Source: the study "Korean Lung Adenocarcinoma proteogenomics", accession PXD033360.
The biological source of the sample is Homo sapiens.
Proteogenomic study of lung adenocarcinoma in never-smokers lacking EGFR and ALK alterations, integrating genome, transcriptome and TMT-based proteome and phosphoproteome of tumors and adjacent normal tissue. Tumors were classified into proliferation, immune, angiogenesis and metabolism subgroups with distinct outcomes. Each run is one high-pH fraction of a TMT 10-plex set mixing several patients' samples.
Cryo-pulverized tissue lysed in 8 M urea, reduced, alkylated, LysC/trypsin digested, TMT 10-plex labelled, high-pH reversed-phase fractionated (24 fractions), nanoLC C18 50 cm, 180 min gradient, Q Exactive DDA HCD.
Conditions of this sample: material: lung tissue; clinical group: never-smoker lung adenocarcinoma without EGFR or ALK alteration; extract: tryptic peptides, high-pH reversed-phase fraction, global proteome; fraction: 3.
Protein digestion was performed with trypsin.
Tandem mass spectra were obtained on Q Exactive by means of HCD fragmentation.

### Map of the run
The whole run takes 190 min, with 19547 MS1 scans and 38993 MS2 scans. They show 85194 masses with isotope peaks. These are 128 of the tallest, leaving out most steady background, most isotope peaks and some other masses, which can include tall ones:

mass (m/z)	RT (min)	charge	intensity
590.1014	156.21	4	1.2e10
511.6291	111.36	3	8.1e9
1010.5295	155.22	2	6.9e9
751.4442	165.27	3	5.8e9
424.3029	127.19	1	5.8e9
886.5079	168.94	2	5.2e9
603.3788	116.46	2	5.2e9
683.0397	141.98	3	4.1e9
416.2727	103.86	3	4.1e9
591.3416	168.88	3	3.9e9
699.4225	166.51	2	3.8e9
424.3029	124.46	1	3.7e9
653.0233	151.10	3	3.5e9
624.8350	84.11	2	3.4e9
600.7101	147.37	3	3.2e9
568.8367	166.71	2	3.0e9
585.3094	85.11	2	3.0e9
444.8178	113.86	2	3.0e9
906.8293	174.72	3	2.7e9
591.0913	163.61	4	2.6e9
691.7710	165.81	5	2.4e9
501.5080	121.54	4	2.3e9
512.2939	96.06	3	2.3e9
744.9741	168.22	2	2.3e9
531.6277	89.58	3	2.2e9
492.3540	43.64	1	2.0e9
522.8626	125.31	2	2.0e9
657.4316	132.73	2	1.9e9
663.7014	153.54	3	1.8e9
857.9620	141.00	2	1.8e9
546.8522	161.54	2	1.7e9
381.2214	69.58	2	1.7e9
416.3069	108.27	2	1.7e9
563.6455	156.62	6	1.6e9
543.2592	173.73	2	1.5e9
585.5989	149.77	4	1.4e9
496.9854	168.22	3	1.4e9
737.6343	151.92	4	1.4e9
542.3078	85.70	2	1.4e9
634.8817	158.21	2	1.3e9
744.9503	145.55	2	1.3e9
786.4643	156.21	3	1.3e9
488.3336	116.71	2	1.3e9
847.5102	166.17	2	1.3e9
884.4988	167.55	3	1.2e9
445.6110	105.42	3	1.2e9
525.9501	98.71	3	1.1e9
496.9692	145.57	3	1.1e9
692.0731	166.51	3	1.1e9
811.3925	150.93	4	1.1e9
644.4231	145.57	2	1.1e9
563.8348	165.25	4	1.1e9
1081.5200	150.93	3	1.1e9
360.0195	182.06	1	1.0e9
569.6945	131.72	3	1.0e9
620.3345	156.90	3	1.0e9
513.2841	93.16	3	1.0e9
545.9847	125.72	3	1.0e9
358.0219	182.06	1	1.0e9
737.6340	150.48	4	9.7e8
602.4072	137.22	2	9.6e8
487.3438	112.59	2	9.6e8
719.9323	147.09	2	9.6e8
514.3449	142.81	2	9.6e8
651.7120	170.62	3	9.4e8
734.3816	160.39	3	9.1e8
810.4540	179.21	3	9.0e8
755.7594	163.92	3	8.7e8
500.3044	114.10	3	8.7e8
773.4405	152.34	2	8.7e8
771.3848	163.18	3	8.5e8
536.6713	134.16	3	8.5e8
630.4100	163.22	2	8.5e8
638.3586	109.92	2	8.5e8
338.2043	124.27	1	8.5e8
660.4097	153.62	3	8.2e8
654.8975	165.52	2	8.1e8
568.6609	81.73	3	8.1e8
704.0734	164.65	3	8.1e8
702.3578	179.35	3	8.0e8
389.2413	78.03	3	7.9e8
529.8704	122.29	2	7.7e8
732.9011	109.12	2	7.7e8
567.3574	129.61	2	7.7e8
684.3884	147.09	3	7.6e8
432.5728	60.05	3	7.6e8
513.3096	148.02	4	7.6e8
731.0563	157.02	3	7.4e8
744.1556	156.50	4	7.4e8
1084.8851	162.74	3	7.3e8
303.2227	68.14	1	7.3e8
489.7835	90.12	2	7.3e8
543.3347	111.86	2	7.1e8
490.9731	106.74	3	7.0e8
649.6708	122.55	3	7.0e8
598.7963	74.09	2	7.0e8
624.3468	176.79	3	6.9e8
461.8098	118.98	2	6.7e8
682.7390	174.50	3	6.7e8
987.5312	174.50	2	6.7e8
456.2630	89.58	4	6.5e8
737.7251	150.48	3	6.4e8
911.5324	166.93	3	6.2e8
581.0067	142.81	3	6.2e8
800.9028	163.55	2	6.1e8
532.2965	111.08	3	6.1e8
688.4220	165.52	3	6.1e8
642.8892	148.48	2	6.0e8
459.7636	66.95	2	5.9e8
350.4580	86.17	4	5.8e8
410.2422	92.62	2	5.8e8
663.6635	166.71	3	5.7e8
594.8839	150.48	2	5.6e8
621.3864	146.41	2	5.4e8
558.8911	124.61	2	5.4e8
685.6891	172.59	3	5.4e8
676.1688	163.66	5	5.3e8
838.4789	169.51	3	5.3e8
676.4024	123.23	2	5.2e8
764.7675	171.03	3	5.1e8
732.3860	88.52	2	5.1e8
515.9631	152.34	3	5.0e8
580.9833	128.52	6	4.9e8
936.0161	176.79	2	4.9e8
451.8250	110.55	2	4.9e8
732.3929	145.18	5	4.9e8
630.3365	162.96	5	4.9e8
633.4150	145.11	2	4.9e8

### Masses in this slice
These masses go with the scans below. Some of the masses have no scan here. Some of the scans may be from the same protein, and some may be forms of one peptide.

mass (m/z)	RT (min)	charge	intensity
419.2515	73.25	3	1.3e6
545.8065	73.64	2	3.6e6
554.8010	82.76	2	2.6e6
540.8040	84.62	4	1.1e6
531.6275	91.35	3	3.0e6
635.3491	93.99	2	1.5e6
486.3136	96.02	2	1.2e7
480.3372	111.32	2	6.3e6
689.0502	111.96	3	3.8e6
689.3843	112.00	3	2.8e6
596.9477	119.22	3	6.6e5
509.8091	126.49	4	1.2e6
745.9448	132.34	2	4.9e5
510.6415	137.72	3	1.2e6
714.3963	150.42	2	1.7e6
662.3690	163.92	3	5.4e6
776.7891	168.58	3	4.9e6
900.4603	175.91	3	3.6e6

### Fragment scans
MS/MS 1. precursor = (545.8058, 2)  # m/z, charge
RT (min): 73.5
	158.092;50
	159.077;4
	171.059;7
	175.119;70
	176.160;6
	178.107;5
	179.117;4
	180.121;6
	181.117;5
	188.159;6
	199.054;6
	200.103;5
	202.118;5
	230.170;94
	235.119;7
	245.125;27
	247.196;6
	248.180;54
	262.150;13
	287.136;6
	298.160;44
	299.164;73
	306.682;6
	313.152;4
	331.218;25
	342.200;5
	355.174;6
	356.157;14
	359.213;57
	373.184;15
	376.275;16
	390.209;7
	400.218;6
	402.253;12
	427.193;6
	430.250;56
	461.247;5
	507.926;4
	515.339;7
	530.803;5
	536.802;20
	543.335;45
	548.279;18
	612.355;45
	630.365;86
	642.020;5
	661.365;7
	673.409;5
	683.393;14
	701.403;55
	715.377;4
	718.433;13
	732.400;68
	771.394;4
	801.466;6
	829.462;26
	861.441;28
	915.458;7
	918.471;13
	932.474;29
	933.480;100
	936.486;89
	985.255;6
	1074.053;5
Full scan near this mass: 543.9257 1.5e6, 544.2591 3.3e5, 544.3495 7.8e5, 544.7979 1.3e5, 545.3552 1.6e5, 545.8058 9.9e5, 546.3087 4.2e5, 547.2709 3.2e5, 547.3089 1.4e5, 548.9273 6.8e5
Marked peaks: 175.119 (y1 +R) | 262.150 (y2 +S) | 390.209 (y3 +Q) | 461.247 (y4 +A) | 548.279 (y5 +S) | 661.365 (y6 +L) | 732.400 (y7 +A) | 359.213 (b1 +(+229.16)-E) | 430.250 (b2 +A) | 543.335 (b3 +L) | 630.365 (b4 +S) | 701.403 (b5 +A) | 829.462 (b6 +Q) | 158.092 (y1-NH3) | 245.125 (y2-NH3) | 373.184 (y3-NH3) | 715.377 (y7-NH3) | 612.355 (b4-H2O) | 683.393 (b5-H2O) | 331.218 (a1) | 402.253 (a2) | 515.339 (a3) | 673.409 (a5) | 801.466 (a6) | 536.802 (precursor-H2O++) | 159.077 (int. SA) | 200.103 (int. AQ) | 287.136 (int. SAQ) | 400.218 (int. LSAQ) | 230.170 (cleaved tag)
Best candidate: (+229.16)-EALSAQSR - secure, 99%

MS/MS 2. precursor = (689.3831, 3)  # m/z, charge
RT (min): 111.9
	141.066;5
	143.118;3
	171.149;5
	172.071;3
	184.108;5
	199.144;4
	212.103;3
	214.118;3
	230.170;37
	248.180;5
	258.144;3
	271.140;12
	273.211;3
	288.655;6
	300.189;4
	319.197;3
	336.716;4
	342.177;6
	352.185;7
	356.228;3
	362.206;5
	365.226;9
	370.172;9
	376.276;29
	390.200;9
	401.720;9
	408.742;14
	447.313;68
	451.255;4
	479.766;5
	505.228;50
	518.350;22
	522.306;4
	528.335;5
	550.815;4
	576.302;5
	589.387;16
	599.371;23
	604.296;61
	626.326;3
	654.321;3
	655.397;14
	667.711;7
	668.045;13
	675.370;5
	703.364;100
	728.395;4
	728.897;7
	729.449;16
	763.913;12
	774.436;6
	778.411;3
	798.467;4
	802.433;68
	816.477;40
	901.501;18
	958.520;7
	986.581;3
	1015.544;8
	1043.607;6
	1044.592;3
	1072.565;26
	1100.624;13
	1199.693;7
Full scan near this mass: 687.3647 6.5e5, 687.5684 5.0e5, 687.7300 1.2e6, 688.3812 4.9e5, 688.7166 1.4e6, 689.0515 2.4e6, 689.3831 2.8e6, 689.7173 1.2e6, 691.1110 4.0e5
Marked peaks: 376.276 (y1 +K(+229.16)) | 447.313 (y2 +A) | 518.350 (y3 +A) | 589.387 (y4 +A) | 390.200 (b1 +(+229.16)-C(+57.02)) | 505.228 (b2 +D) | 604.296 (b3 +V) | 703.364 (b4 +V) | 802.433 (b5 +V) | 901.501 (b6 +V) | 958.520 (b7 +G) | 1015.544 (b8 +G) | 1072.565 (b9 +G) | 729.449 (y6-CH4SO) | 816.477 (y7-CH4SO) | 986.581 (y9-CH4SO) | 1043.607 (y10-CH4SO) | 1100.624 (y11-CH4SO) | 1199.693 (y12-CH4SO) | 362.206 (a1) | 576.302 (a3) | 675.370 (a4) | 774.436 (a5) | 667.711 (precursor-CH4SO+++) | 171.149 (int. VV-CO) | 172.071 (int. GGG) | 199.144 (int. VV) | 214.118 (int. VGG) | 258.144 (int. GIS) | 271.140 (int. VGGG) | 230.170 (cleaved tag) | 668.045 (precursor-CH4SO+++ isotope)
Best candidate: (+229.16)-C(+57.02)DVVVVGGGISGM(+15.99)AAAK(+229.16) picked at isotope +1 - probable, 90%

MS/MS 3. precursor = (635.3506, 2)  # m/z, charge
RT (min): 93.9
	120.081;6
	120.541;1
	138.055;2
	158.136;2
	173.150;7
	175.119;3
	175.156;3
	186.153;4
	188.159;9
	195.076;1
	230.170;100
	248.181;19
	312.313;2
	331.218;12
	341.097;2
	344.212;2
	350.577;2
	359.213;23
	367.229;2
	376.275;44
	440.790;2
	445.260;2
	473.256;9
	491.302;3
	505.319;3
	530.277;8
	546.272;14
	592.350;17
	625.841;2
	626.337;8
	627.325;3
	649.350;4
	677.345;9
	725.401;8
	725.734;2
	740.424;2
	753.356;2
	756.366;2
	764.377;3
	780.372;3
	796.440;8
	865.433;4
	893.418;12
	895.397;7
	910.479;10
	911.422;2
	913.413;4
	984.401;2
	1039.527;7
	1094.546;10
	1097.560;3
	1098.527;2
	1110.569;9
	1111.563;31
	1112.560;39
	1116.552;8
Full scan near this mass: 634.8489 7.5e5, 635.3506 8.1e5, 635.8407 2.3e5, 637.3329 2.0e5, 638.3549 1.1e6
Marked peaks: 376.275 (y1 +K(+229.16)) | 505.319 (y2 +E) | 592.350 (y3 +S) | 796.440 (y5 +GF) | 910.479 (y6 +N) | 359.213 (b1 +(+229.16)-E) | 473.256 (b2 +N) | 530.277 (b3 +G) | 677.345 (b4 +F) | 764.377 (b5 +S) | 893.418 (b6 +E) | 331.218 (a1) | 445.260 (a2) | 649.350 (a4) | 625.841 (precursor-H2O++) | 626.337 (precursor-NH3++) | 120.081 (imm. F) | 230.170 (cleaved tag)
Best candidate: (+229.16)-ENGFSEK(+229.16) picked at isotope +1 - secure, 99%

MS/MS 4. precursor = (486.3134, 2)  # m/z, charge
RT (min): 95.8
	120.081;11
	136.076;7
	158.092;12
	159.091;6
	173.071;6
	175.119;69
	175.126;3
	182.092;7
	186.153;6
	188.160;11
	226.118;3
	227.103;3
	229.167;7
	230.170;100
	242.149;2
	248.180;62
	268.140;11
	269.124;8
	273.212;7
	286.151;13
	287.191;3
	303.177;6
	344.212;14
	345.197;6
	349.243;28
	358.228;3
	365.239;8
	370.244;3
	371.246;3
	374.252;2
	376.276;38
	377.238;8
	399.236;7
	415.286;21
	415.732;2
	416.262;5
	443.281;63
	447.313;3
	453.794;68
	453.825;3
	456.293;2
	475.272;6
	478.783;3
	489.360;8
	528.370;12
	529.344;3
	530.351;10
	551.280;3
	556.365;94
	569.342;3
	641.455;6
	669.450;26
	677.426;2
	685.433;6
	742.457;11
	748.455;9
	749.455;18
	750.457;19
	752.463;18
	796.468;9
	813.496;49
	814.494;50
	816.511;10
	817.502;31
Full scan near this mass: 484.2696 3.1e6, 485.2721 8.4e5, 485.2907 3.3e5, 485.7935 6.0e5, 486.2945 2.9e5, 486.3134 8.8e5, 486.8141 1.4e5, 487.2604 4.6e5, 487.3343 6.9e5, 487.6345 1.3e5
Marked peaks: 175.119 (y1 +R) | 303.177 (y2 +Q) | 416.262 (y3 +I) | 529.344 (y4 +L) | 685.433 (y6 +GV) | 287.191 (b1 +(+229.16)-G) | 344.212 (b2 +G) | 443.281 (b3 +V) | 556.365 (b4 +L) | 669.450 (b5 +I) | 158.092 (y1-NH3) | 286.151 (y2-NH3) | 399.236 (y3-NH3) | 415.286 (a3) | 528.370 (a4) | 641.455 (a5) | 230.170 (cleaved tag)
Best candidate: (+229.16)-GGVLIQR - secure, 99%

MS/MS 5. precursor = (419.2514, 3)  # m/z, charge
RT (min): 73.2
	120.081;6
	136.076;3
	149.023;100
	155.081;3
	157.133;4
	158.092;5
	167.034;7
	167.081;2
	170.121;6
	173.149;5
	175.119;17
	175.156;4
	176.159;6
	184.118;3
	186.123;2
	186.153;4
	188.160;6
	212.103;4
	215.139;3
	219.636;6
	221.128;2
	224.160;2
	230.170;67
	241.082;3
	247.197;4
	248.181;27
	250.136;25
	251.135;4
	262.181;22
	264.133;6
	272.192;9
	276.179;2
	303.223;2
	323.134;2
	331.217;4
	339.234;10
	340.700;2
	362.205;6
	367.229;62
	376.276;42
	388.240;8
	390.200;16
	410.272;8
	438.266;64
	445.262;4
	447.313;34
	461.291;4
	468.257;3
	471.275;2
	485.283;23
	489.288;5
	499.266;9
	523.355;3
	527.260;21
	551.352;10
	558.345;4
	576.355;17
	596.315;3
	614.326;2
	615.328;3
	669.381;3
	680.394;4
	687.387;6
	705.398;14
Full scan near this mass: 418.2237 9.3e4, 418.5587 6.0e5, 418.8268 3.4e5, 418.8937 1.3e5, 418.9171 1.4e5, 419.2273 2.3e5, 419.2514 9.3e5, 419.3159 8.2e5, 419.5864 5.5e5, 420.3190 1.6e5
Marked peaks: 376.276 (y1 +K(+229.16)) | 447.313 (y2 +A) | 224.160 (y2++) | 576.355 (y3 +E) | 705.398 (y4 +E) | 445.262 (y6++ +AI) | 367.229 (b1 +(+229.16)-H) | 184.118 (b1++) | 438.266 (b2 +A) | 219.636 (b2++) | 551.352 (b3 +I) | 276.179 (b3++) | 680.394 (b4 +E) | 340.700 (b4++) | 558.345 (y3-H2O) | 687.387 (y4-H2O) | 339.234 (a1) | 410.272 (a2) | 523.355 (a3) | 230.170 (cleaved tag)
Best candidate: (+229.16)-HAIEEAK(+229.16) - secure, 99%

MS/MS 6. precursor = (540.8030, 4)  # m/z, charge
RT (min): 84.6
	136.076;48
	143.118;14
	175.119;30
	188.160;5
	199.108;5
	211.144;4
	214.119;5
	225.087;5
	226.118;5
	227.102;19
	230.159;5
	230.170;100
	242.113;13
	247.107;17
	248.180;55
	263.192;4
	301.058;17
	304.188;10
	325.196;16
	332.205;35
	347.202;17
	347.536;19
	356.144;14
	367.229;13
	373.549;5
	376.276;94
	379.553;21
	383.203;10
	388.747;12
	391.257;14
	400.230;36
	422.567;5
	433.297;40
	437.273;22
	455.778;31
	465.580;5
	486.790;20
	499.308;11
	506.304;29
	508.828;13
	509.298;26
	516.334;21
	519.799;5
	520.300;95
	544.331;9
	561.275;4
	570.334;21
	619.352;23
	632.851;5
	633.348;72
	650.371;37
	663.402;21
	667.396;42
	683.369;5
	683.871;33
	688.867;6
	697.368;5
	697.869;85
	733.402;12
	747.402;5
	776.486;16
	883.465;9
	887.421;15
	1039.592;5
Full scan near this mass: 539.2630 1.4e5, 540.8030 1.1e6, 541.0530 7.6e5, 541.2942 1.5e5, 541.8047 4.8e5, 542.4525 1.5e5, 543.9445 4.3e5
Marked peaks: 376.276 (y1 +K(+229.16)) | 667.396 (y3 +QY) | 367.229 (b1 +(+229.16)-H) | 391.257 (b3++ +GK(+229.16)) | 455.778 (b4++ +E) | 304.188 (b4+++) | 1039.592 (b5 +E) | 520.300 (b5++) | 347.202 (b5+++) | 379.553 (b6+++ +P) | 633.348 (b7++ +E) | 422.567 (b7+++) | 697.869 (b8++ +E) | 465.580 (b8+++) | 747.402 (b9++ +V) | 650.371 (y3-NH3) | 688.867 (b8-H2O++) | 199.108 (int. EP-CO) | 227.102 (int. EP) | 356.144 (int. EEP) | 544.331 (int. GK(+229.16)E) | 136.076 (imm. Y) | 230.170 (cleaved tag) | 347.536 (b5+++ isotope)
Best candidate: (+229.16)-HGK(+229.16)EEPEEVQYK(+229.16) - secure, 99%

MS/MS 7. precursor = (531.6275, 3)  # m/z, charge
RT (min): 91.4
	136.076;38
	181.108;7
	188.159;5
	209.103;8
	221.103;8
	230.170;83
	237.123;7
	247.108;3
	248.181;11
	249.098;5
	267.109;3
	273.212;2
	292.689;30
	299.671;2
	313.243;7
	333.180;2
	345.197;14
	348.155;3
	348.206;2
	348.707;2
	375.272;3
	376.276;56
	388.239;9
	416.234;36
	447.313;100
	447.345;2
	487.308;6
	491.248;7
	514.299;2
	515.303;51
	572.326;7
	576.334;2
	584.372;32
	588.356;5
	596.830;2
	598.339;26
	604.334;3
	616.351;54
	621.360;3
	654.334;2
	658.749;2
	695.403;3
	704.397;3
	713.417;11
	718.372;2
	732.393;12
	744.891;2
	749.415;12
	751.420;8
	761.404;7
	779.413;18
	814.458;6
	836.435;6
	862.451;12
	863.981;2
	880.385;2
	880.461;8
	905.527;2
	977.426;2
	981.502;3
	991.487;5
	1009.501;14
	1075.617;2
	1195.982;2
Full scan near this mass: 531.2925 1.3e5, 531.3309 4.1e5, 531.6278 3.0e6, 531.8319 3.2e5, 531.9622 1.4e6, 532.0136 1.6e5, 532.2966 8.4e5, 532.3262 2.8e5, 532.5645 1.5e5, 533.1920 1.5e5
Marked peaks: 376.276 (y1 +K(+229.16)) | 447.313 (y2 +A) | 584.372 (y3 +H) | 292.689 (y3++) | 713.417 (y4 +E) | 814.458 (y5 +T) | 345.197 (b1 +(+229.16)-D) | 416.234 (b2 +A) | 515.303 (b3 +V) | 616.351 (b4 +T) | 779.413 (b5 +Y) | 880.461 (b6 +T) | 1009.501 (b7 +E) | 695.403 (y4-H2O) | 348.206 (y4-H2O++) | 598.339 (b4-H2O) | 761.404 (b5-H2O) | 862.451 (b6-H2O) | 991.487 (b7-H2O) | 388.239 (a2) | 487.308 (a3) | 588.356 (a4) | 751.420 (a5) | 181.108 (int. HA-CO) | 209.103 (int. HA) | 249.098 (int. EH-H2O) | 267.109 (int. EH) | 136.076 (imm. Y) | 230.170 (cleaved tag)
Best candidate: (+229.16)-DAVTYTEHAK(+229.16) - secure, 99%

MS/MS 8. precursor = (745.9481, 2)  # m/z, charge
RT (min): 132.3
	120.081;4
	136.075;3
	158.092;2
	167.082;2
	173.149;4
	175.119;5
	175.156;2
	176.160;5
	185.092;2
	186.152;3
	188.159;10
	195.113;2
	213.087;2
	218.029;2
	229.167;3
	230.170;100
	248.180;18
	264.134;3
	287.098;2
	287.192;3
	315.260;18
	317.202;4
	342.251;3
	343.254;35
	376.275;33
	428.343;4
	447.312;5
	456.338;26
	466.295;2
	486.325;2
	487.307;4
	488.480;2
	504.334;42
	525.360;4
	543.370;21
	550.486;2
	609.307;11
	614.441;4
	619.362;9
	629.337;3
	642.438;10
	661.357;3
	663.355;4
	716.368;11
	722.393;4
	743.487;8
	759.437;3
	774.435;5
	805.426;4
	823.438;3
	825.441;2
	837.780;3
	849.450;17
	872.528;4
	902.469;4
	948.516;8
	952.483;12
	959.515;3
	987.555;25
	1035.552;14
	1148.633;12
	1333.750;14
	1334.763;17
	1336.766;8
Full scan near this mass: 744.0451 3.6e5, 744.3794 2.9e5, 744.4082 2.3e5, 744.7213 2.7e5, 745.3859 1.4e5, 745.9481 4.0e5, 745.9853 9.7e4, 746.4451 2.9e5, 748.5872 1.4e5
Marked peaks: 376.275 (y1 +K(+229.16)) | 504.334 (y2 +Q) | 619.362 (y3 +D) | 849.450 (y5 +TE) | 948.516 (y6 +V) | 1035.552 (y7 +S) | 1148.633 (y8 +L) | 343.254 (b1 +(+229.16)-L) | 456.338 (b2 +L) | 543.370 (b3 +S) | 642.438 (b4 +V) | 743.487 (b5 +T) | 872.528 (b6 +E) | 987.555 (b7 +D) | 486.325 (y2-H2O) | 487.307 (y2-NH3) | 525.360 (b3-H2O) | 315.260 (a1) | 428.343 (a2) | 614.441 (a4) | 230.170 (cleaved tag)
Best candidate: (+229.16)-LLSVTEDQK(+229.16) - secure, 99%

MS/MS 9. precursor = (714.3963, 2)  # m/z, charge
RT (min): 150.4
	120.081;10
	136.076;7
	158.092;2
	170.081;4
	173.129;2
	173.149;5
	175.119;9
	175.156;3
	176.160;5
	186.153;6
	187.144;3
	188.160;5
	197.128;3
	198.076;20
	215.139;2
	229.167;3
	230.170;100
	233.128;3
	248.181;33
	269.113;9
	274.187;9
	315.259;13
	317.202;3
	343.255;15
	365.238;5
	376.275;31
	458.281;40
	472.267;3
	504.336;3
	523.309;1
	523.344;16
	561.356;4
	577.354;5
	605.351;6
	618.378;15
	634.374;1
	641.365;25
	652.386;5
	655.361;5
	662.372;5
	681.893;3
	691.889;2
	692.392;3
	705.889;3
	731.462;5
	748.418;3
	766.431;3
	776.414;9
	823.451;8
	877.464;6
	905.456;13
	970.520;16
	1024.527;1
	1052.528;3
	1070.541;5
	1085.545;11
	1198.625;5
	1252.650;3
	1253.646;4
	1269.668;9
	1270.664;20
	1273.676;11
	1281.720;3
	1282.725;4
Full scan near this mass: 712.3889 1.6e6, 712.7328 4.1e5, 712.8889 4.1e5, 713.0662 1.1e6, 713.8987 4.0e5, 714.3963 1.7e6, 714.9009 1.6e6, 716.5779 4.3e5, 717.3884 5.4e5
Marked peaks: 376.275 (y1 +K(+229.16)) | 523.344 (y2 +F) | 652.386 (y3 +E) | 766.431 (y4 +N) | 823.451 (y5 +G) | 970.520 (y6 +F) | 1085.545 (y7 +D) | 343.255 (b1 +(+229.16)-I) | 458.281 (b2 +D) | 605.351 (b3 +F) | 662.372 (b4 +G) | 776.414 (b5 +N) | 905.456 (b6 +E) | 1052.528 (b7 +F) | 634.374 (y3-H2O) | 748.418 (y4-H2O) | 315.259 (a1) | 577.354 (a3) | 877.464 (a6) | 1024.527 (a7) | 705.889 (precursor-NH3++) | 120.081 (imm. F) | 230.170 (cleaved tag)
Best candidate: (+229.16)-IDFGNEFK(+229.16) - probable, 90%

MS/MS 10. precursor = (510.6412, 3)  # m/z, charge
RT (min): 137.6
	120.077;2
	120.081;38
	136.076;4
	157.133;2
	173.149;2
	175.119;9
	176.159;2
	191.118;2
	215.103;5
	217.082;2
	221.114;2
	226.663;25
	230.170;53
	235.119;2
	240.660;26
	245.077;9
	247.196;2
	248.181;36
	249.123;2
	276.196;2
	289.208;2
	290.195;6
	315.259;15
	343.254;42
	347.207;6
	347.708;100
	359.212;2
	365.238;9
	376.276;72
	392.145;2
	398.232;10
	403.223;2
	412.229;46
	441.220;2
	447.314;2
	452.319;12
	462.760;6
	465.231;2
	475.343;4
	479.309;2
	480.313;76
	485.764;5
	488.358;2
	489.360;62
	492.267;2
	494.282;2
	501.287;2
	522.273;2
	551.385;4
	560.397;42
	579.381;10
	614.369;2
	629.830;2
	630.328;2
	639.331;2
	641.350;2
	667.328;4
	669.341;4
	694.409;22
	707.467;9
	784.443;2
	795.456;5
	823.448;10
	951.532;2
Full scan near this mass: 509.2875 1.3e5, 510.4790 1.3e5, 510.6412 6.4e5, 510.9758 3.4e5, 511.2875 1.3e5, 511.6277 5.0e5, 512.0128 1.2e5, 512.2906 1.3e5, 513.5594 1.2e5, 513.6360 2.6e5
Marked peaks: 376.276 (y1 +K(+229.16)) | 489.360 (y2 +L) | 560.397 (y3 +A) | 707.467 (y4 +F) | 951.532 (y6 +DE) | 343.254 (b1 +(+229.16)-I) | 480.313 (b2 +H) | 240.660 (b2++) | 579.381 (b3 +V) | 290.195 (b3++) | 694.409 (b4 +D) | 347.708 (b4++) | 823.448 (b5 +E) | 412.229 (b5++) | 485.764 (b6++ +F) | 403.223 (b5-H2O++) | 315.259 (a1) | 452.319 (a2) | 551.385 (a3) | 795.456 (a5) | 215.103 (int. VD) | 217.082 (int. DE-CO) | 245.077 (int. DE) | 392.145 (int. DEF) | 120.081 (imm. F) | 230.170 (cleaved tag)
Best candidate: (+229.16)-IHVDEFALK(+229.16) - secure, 99%

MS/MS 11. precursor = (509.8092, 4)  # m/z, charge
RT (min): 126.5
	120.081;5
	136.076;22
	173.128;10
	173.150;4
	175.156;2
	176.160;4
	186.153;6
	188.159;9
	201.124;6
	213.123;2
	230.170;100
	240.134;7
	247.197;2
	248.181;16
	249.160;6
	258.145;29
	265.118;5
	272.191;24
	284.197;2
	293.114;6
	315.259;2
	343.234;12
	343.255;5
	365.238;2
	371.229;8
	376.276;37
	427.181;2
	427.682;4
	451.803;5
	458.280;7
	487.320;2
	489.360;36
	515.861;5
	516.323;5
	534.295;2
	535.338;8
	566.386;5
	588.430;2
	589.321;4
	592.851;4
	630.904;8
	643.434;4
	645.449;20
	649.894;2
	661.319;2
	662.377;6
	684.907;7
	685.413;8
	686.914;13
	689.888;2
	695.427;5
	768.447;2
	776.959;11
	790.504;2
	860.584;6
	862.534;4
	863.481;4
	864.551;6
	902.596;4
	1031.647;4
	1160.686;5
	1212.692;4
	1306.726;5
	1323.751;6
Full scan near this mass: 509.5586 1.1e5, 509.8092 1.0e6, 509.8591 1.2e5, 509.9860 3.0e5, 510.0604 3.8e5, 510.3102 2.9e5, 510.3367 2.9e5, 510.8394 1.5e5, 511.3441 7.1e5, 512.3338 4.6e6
Marked peaks: 376.276 (y1 +K(+229.16)) | 489.360 (y2 +L) | 588.430 (y3 +V) | 645.449 (y4 +G) | 902.596 (y6 +TR) | 451.803 (y6++) | 1031.647 (y7 +E) | 516.323 (y7++) | 1160.686 (y8 +E) | 1323.751 (y9 +Y) | 662.377 (y9++) | 343.255 (b1 +(+229.16)-I) | 1306.726 (y9-NH3) | 315.259 (a1) | 240.134 (int. SGL-H2O) | 258.145 (int. SGL) | 284.197 (int. GLI) | 371.229 (int. SGLI) | 136.076 (imm. Y) | 230.170 (cleaved tag)
Best candidate: (+229.16)-ISGLIYEETRGVLK(+229.16) - secure, 99%

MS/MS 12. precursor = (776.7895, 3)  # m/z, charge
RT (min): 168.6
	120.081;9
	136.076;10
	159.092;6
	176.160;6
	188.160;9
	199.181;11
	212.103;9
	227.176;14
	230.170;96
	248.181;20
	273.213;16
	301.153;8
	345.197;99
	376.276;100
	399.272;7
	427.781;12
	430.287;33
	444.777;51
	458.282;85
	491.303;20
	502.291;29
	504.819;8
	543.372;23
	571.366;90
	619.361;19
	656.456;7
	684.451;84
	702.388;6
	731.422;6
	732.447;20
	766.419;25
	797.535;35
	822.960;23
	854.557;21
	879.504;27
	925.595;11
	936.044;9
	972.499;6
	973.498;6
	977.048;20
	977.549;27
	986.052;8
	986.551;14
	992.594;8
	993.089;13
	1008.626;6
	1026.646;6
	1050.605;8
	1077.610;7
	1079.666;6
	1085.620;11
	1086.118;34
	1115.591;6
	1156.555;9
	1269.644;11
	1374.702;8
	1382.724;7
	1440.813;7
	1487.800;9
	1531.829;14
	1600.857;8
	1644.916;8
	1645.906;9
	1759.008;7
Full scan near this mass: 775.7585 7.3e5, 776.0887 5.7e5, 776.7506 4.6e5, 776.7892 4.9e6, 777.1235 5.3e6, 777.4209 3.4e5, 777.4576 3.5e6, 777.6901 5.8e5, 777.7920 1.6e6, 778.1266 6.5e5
Marked peaks: 376.276 (y1 +K(+229.16)) | 491.303 (y2 +D) | 619.361 (y3 +Q) | 732.447 (y4 +L) | 444.777 (y5++ +R) | 502.291 (y6++ +D) | 702.388 (y10++) | 1531.829 (y12 +GA) | 766.419 (y12++) | 1644.916 (y13 +L) | 822.960 (y13++) | 879.504 (y14++ +L) | 936.044 (y15++ +I) | 992.594 (y16++ +L) | 345.197 (b1 +(+229.16)-D) | 458.282 (b2 +L) | 571.366 (b3 +I) | 684.451 (b4 +L) | 797.535 (b5 +L) | 854.557 (b6 +G) | 925.595 (b7 +A) | 1026.646 (b8 +T) | 1440.813 (b12) | 977.048 (b16++) | 986.551 (y6-NH3) | 1115.591 (y7-NH3) | 1008.626 (b8-H2O) | 1079.666 (b9-H2O) | 430.287 (a2) | 543.372 (a3) | 656.456 (a4) | 199.181 (int. LI-CO) | 227.176 (int. LI) | 301.153 (int. GATA) | 230.170 (cleaved tag) | 977.549 (b16++ isotope) | 993.089 (y16++ isotope) | 1645.906 (y13 isotope)
Best candidate: (+229.16)-DLILLGATAVEDRLQDK(+229.16) - secure, 99%

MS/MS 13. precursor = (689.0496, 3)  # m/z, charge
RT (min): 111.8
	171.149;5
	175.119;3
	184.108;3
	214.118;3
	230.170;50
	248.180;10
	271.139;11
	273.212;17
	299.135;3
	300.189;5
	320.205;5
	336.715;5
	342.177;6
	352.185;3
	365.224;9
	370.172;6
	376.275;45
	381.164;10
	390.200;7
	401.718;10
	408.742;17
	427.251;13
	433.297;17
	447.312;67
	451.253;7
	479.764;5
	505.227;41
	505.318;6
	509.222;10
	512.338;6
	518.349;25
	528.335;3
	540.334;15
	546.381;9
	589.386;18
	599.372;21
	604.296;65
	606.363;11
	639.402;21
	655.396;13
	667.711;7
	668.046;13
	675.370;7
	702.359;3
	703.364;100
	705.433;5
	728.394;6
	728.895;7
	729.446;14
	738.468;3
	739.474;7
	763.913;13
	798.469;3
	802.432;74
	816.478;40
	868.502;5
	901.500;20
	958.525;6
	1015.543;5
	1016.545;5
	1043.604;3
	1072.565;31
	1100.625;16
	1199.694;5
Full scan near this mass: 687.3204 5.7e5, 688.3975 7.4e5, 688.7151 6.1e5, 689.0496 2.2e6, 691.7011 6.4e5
Marked peaks: 376.275 (y1 +K(+229.16)) | 447.312 (y2 +A) | 518.349 (y3 +A) | 589.386 (y4 +A) | 390.200 (b1 +(+229.16)-C(+57.02)) | 505.227 (b2 +D) | 604.296 (b3 +V) | 703.364 (b4 +V) | 802.432 (b5 +V) | 901.500 (b6 +V) | 958.525 (b7 +G) | 1015.543 (b8 +G) | 1072.565 (b9 +G) | 729.446 (y6-CH4SO) | 816.478 (y7-CH4SO) | 1043.604 (y10-CH4SO) | 1100.625 (y11-CH4SO) | 1199.694 (y12-CH4SO) | 675.370 (a4) | 667.711 (precursor-CH4SO+++) | 214.118 (int. VGG) | 271.139 (int. VGGG) | 230.170 (cleaved tag) | 668.046 (precursor-CH4SO+++ isotope) | 1016.545 (b8 isotope)
Best candidate: (+229.16)-C(+57.02)DVVVVGGGISGM(+15.99)AAAK(+229.16) - probable, 90%

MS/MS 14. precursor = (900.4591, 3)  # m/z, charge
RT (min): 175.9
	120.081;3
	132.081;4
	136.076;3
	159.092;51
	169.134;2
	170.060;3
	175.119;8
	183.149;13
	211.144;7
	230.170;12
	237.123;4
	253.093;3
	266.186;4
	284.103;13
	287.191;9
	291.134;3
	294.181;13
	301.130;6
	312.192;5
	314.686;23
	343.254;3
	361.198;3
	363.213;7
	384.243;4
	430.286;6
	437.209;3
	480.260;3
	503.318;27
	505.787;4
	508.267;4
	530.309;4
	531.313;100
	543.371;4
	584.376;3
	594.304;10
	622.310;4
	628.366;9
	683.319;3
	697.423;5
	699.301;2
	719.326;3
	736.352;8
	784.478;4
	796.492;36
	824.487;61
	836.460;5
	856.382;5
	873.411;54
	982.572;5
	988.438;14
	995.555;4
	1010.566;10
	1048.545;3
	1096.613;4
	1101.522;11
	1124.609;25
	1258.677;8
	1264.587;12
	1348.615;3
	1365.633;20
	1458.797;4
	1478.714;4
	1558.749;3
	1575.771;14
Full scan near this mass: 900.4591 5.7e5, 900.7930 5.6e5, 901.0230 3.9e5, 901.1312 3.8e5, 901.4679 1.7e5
Marked peaks: 175.119 (y1 +R) | 361.198 (y2 +W) | 508.267 (y3 +F) | 622.310 (y4 +N) | 736.352 (y5 +N) | 873.411 (y6 +H) | 437.209 (y6++) | 988.438 (y7 +D) | 1101.522 (y8 +L) | 1264.587 (y9 +Y) | 1365.633 (y10 +T) | 683.319 (y10++) | 1478.714 (y11 +I) | 1575.771 (y12 +P) | 287.191 (b1 +(+229.16)-G) | 384.243 (b2 +P) | 531.313 (b3 +F) | 628.366 (b4 +P) | 824.487 (b6 +PV) | 1010.566 (b7 +W) | 1124.609 (b8 +N) | 719.326 (y5-NH3) | 856.382 (y6-NH3) | 1348.615 (y10-NH3) | 1558.749 (y12-NH3) | 503.318 (a3) | 796.492 (a6) | 982.572 (a7) | 1096.613 (a8) | 183.149 (int. PI-CO) | 211.144 (int. PI) | 253.093 (int. DH) | 294.181 (int. PPV) | 301.130 (int. WN) | 312.192 (int. PIT) | 480.260 (int. PPVW) | 594.304 (int. PPVWN) | 120.081 (imm. F) | 136.076 (imm. Y) | 159.092 (imm. W) | 230.170 (cleaved tag)
Best candidate: (+229.16)-GPFPPVWNPITYLDHNNFWR - secure, 99%

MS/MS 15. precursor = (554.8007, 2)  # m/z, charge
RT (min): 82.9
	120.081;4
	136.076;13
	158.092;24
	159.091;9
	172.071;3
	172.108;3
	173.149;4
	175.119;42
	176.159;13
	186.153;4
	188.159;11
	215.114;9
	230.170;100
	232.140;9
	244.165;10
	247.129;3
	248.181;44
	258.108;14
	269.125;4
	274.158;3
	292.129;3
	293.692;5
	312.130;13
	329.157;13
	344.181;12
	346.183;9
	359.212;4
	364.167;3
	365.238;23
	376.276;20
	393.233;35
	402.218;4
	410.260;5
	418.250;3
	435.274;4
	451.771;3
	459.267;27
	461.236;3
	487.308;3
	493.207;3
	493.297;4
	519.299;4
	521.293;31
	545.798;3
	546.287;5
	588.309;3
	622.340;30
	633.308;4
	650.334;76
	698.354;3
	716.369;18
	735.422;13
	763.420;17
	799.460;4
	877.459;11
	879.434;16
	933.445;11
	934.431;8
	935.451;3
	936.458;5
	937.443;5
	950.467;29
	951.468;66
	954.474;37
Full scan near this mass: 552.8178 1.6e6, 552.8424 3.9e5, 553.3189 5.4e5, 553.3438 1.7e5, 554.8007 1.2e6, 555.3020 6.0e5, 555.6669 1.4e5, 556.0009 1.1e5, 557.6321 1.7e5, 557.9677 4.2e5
Marked peaks: 175.119 (y1 +R) | 232.140 (y2 +G) | 346.183 (y3 +N) | 459.267 (y4 +I) | 588.309 (y5 +E) | 716.369 (y6 +Q) | 393.233 (b1 +(+229.16)-Y) | 521.293 (b2 +Q) | 650.334 (b3 +E) | 763.420 (b4 +I) | 877.459 (b5 +N) | 158.092 (y1-NH3) | 215.114 (y2-NH3) | 329.157 (y3-NH3) | 698.354 (y6-H2O) | 633.308 (b3-NH3) | 365.238 (a1) | 493.297 (a2) | 622.340 (a3) | 735.422 (a4) | 545.798 (precursor-H2O++) | 546.287 (precursor-NH3++) | 172.071 (int. NG) | 258.108 (int. QE) | 136.076 (imm. Y) | 230.170 (cleaved tag)
Best candidate: (+229.16)-YQEINGR - secure, 99%

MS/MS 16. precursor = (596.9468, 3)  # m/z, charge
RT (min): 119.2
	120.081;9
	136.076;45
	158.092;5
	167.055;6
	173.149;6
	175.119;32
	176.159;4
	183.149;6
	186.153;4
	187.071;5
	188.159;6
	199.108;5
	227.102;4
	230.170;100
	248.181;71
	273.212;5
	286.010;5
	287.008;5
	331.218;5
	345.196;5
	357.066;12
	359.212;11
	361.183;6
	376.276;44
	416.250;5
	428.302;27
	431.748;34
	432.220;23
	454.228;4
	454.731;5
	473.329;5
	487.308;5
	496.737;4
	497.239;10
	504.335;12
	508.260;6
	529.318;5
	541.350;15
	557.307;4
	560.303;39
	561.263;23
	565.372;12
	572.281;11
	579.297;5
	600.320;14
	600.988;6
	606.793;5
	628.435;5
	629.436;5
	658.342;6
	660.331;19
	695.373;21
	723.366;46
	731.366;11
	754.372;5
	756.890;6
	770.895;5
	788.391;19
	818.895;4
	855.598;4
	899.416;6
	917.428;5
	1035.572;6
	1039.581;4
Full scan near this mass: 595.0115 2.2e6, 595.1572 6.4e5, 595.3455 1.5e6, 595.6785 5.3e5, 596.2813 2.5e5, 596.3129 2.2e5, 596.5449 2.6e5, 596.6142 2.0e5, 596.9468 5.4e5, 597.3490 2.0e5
Marked peaks: 175.119 (y1 +R) | 361.183 (y3 +GE) | 432.220 (y4 +A) | 561.263 (y5 +E) | 660.331 (y6 +V) | 731.366 (y7 +A) | 788.391 (y8 +G) | 917.428 (y9 +E) | 416.250 (b1 +(+229.16)-W) | 560.303 (b3 +SG) | 723.366 (b4 +Y) | 158.092 (y1-NH3) | 899.416 (y9-H2O) | 695.373 (a4) | 136.076 (imm. Y) | 230.170 (cleaved tag)
Best candidate: (+229.16)-WSGYM(+15.99)EGAVEAGER picked at isotope +2 - secure, 99%

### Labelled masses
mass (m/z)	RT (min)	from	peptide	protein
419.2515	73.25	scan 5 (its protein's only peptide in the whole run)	(+229.16)-HAIEEAK(+229.16)	CCNL2 (rests on one peptide)
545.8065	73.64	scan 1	(+229.16)-EALSAQSR	FOCAD
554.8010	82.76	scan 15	(+229.16)-YQEINGR	ATP11B
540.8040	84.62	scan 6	(+229.16)-HGK(+229.16)EEPEEVQYK(+229.16)	FOCAD
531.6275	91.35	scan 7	(+229.16)-DAVTYTEHAK(+229.16)	H4C1
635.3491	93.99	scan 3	(+229.16)-ENGFSEK(+229.16) picked at isotope +1	FOCAD
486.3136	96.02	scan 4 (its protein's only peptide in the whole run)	(+229.16)-GGVLIQR	ERBB2 (rests on one peptide)
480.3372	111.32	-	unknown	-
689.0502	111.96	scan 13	(+229.16)-C(+57.02)DVVVVGGGISGM(+15.99)AAAK(+229.16)	MAOB
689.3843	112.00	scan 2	(+229.16)-C(+57.02)DVVVVGGGISGM(+15.99)AAAK(+229.16) picked at isotope +1	MAOB
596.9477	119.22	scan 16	(+229.16)-WSGYM(+15.99)EGAVEAGER picked at isotope +2	MAOB (or a close relative)
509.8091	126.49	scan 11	(+229.16)-ISGLIYEETRGVLK(+229.16)	H4C1
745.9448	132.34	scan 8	(+229.16)-LLSVTEDQK(+229.16)	FOCAD
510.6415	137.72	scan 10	(+229.16)-IHVDEFALK(+229.16)	ATP11B
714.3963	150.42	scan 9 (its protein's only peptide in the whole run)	(+229.16)-IDFGNEFK(+229.16)	DAPK1 (rests on one peptide)
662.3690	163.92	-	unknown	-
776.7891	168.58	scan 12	(+229.16)-DLILLGATAVEDRLQDK(+229.16)	ATP11B
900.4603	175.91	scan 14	(+229.16)-GPFPPVWNPITYLDHNNFWR	MAOB

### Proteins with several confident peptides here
- Scans 1, 3, 6 and 8: 4 peptides of Focadhesin (FOCAD, Q5VW36). These scans cover residues 31-37, 335-343, 918-929 and 1766-1773 of its 1801 residues.
- Scans 2, 13, 14 and 16: 3 peptides of Amine oxidase [flavin-containing] B (MAOB, P27338). These scans cover residues 5-21, 101-120 and 432-445 of its 520 residues. 1 of the peptides could also come from a close relative.
- Scans 7 and 11: 2 peptides of Histone H4 (H4C1, P62805). These scans cover residues 47-60 and 69-78 of its 103 residues.
- Scans 10, 12 and 15: 3 peptides of Phospholipid-transporting ATPase IF (ATP11B, Q9Y2G3). These scans cover residues 429-435, 615-623 and 671-687 of its 1177 residues.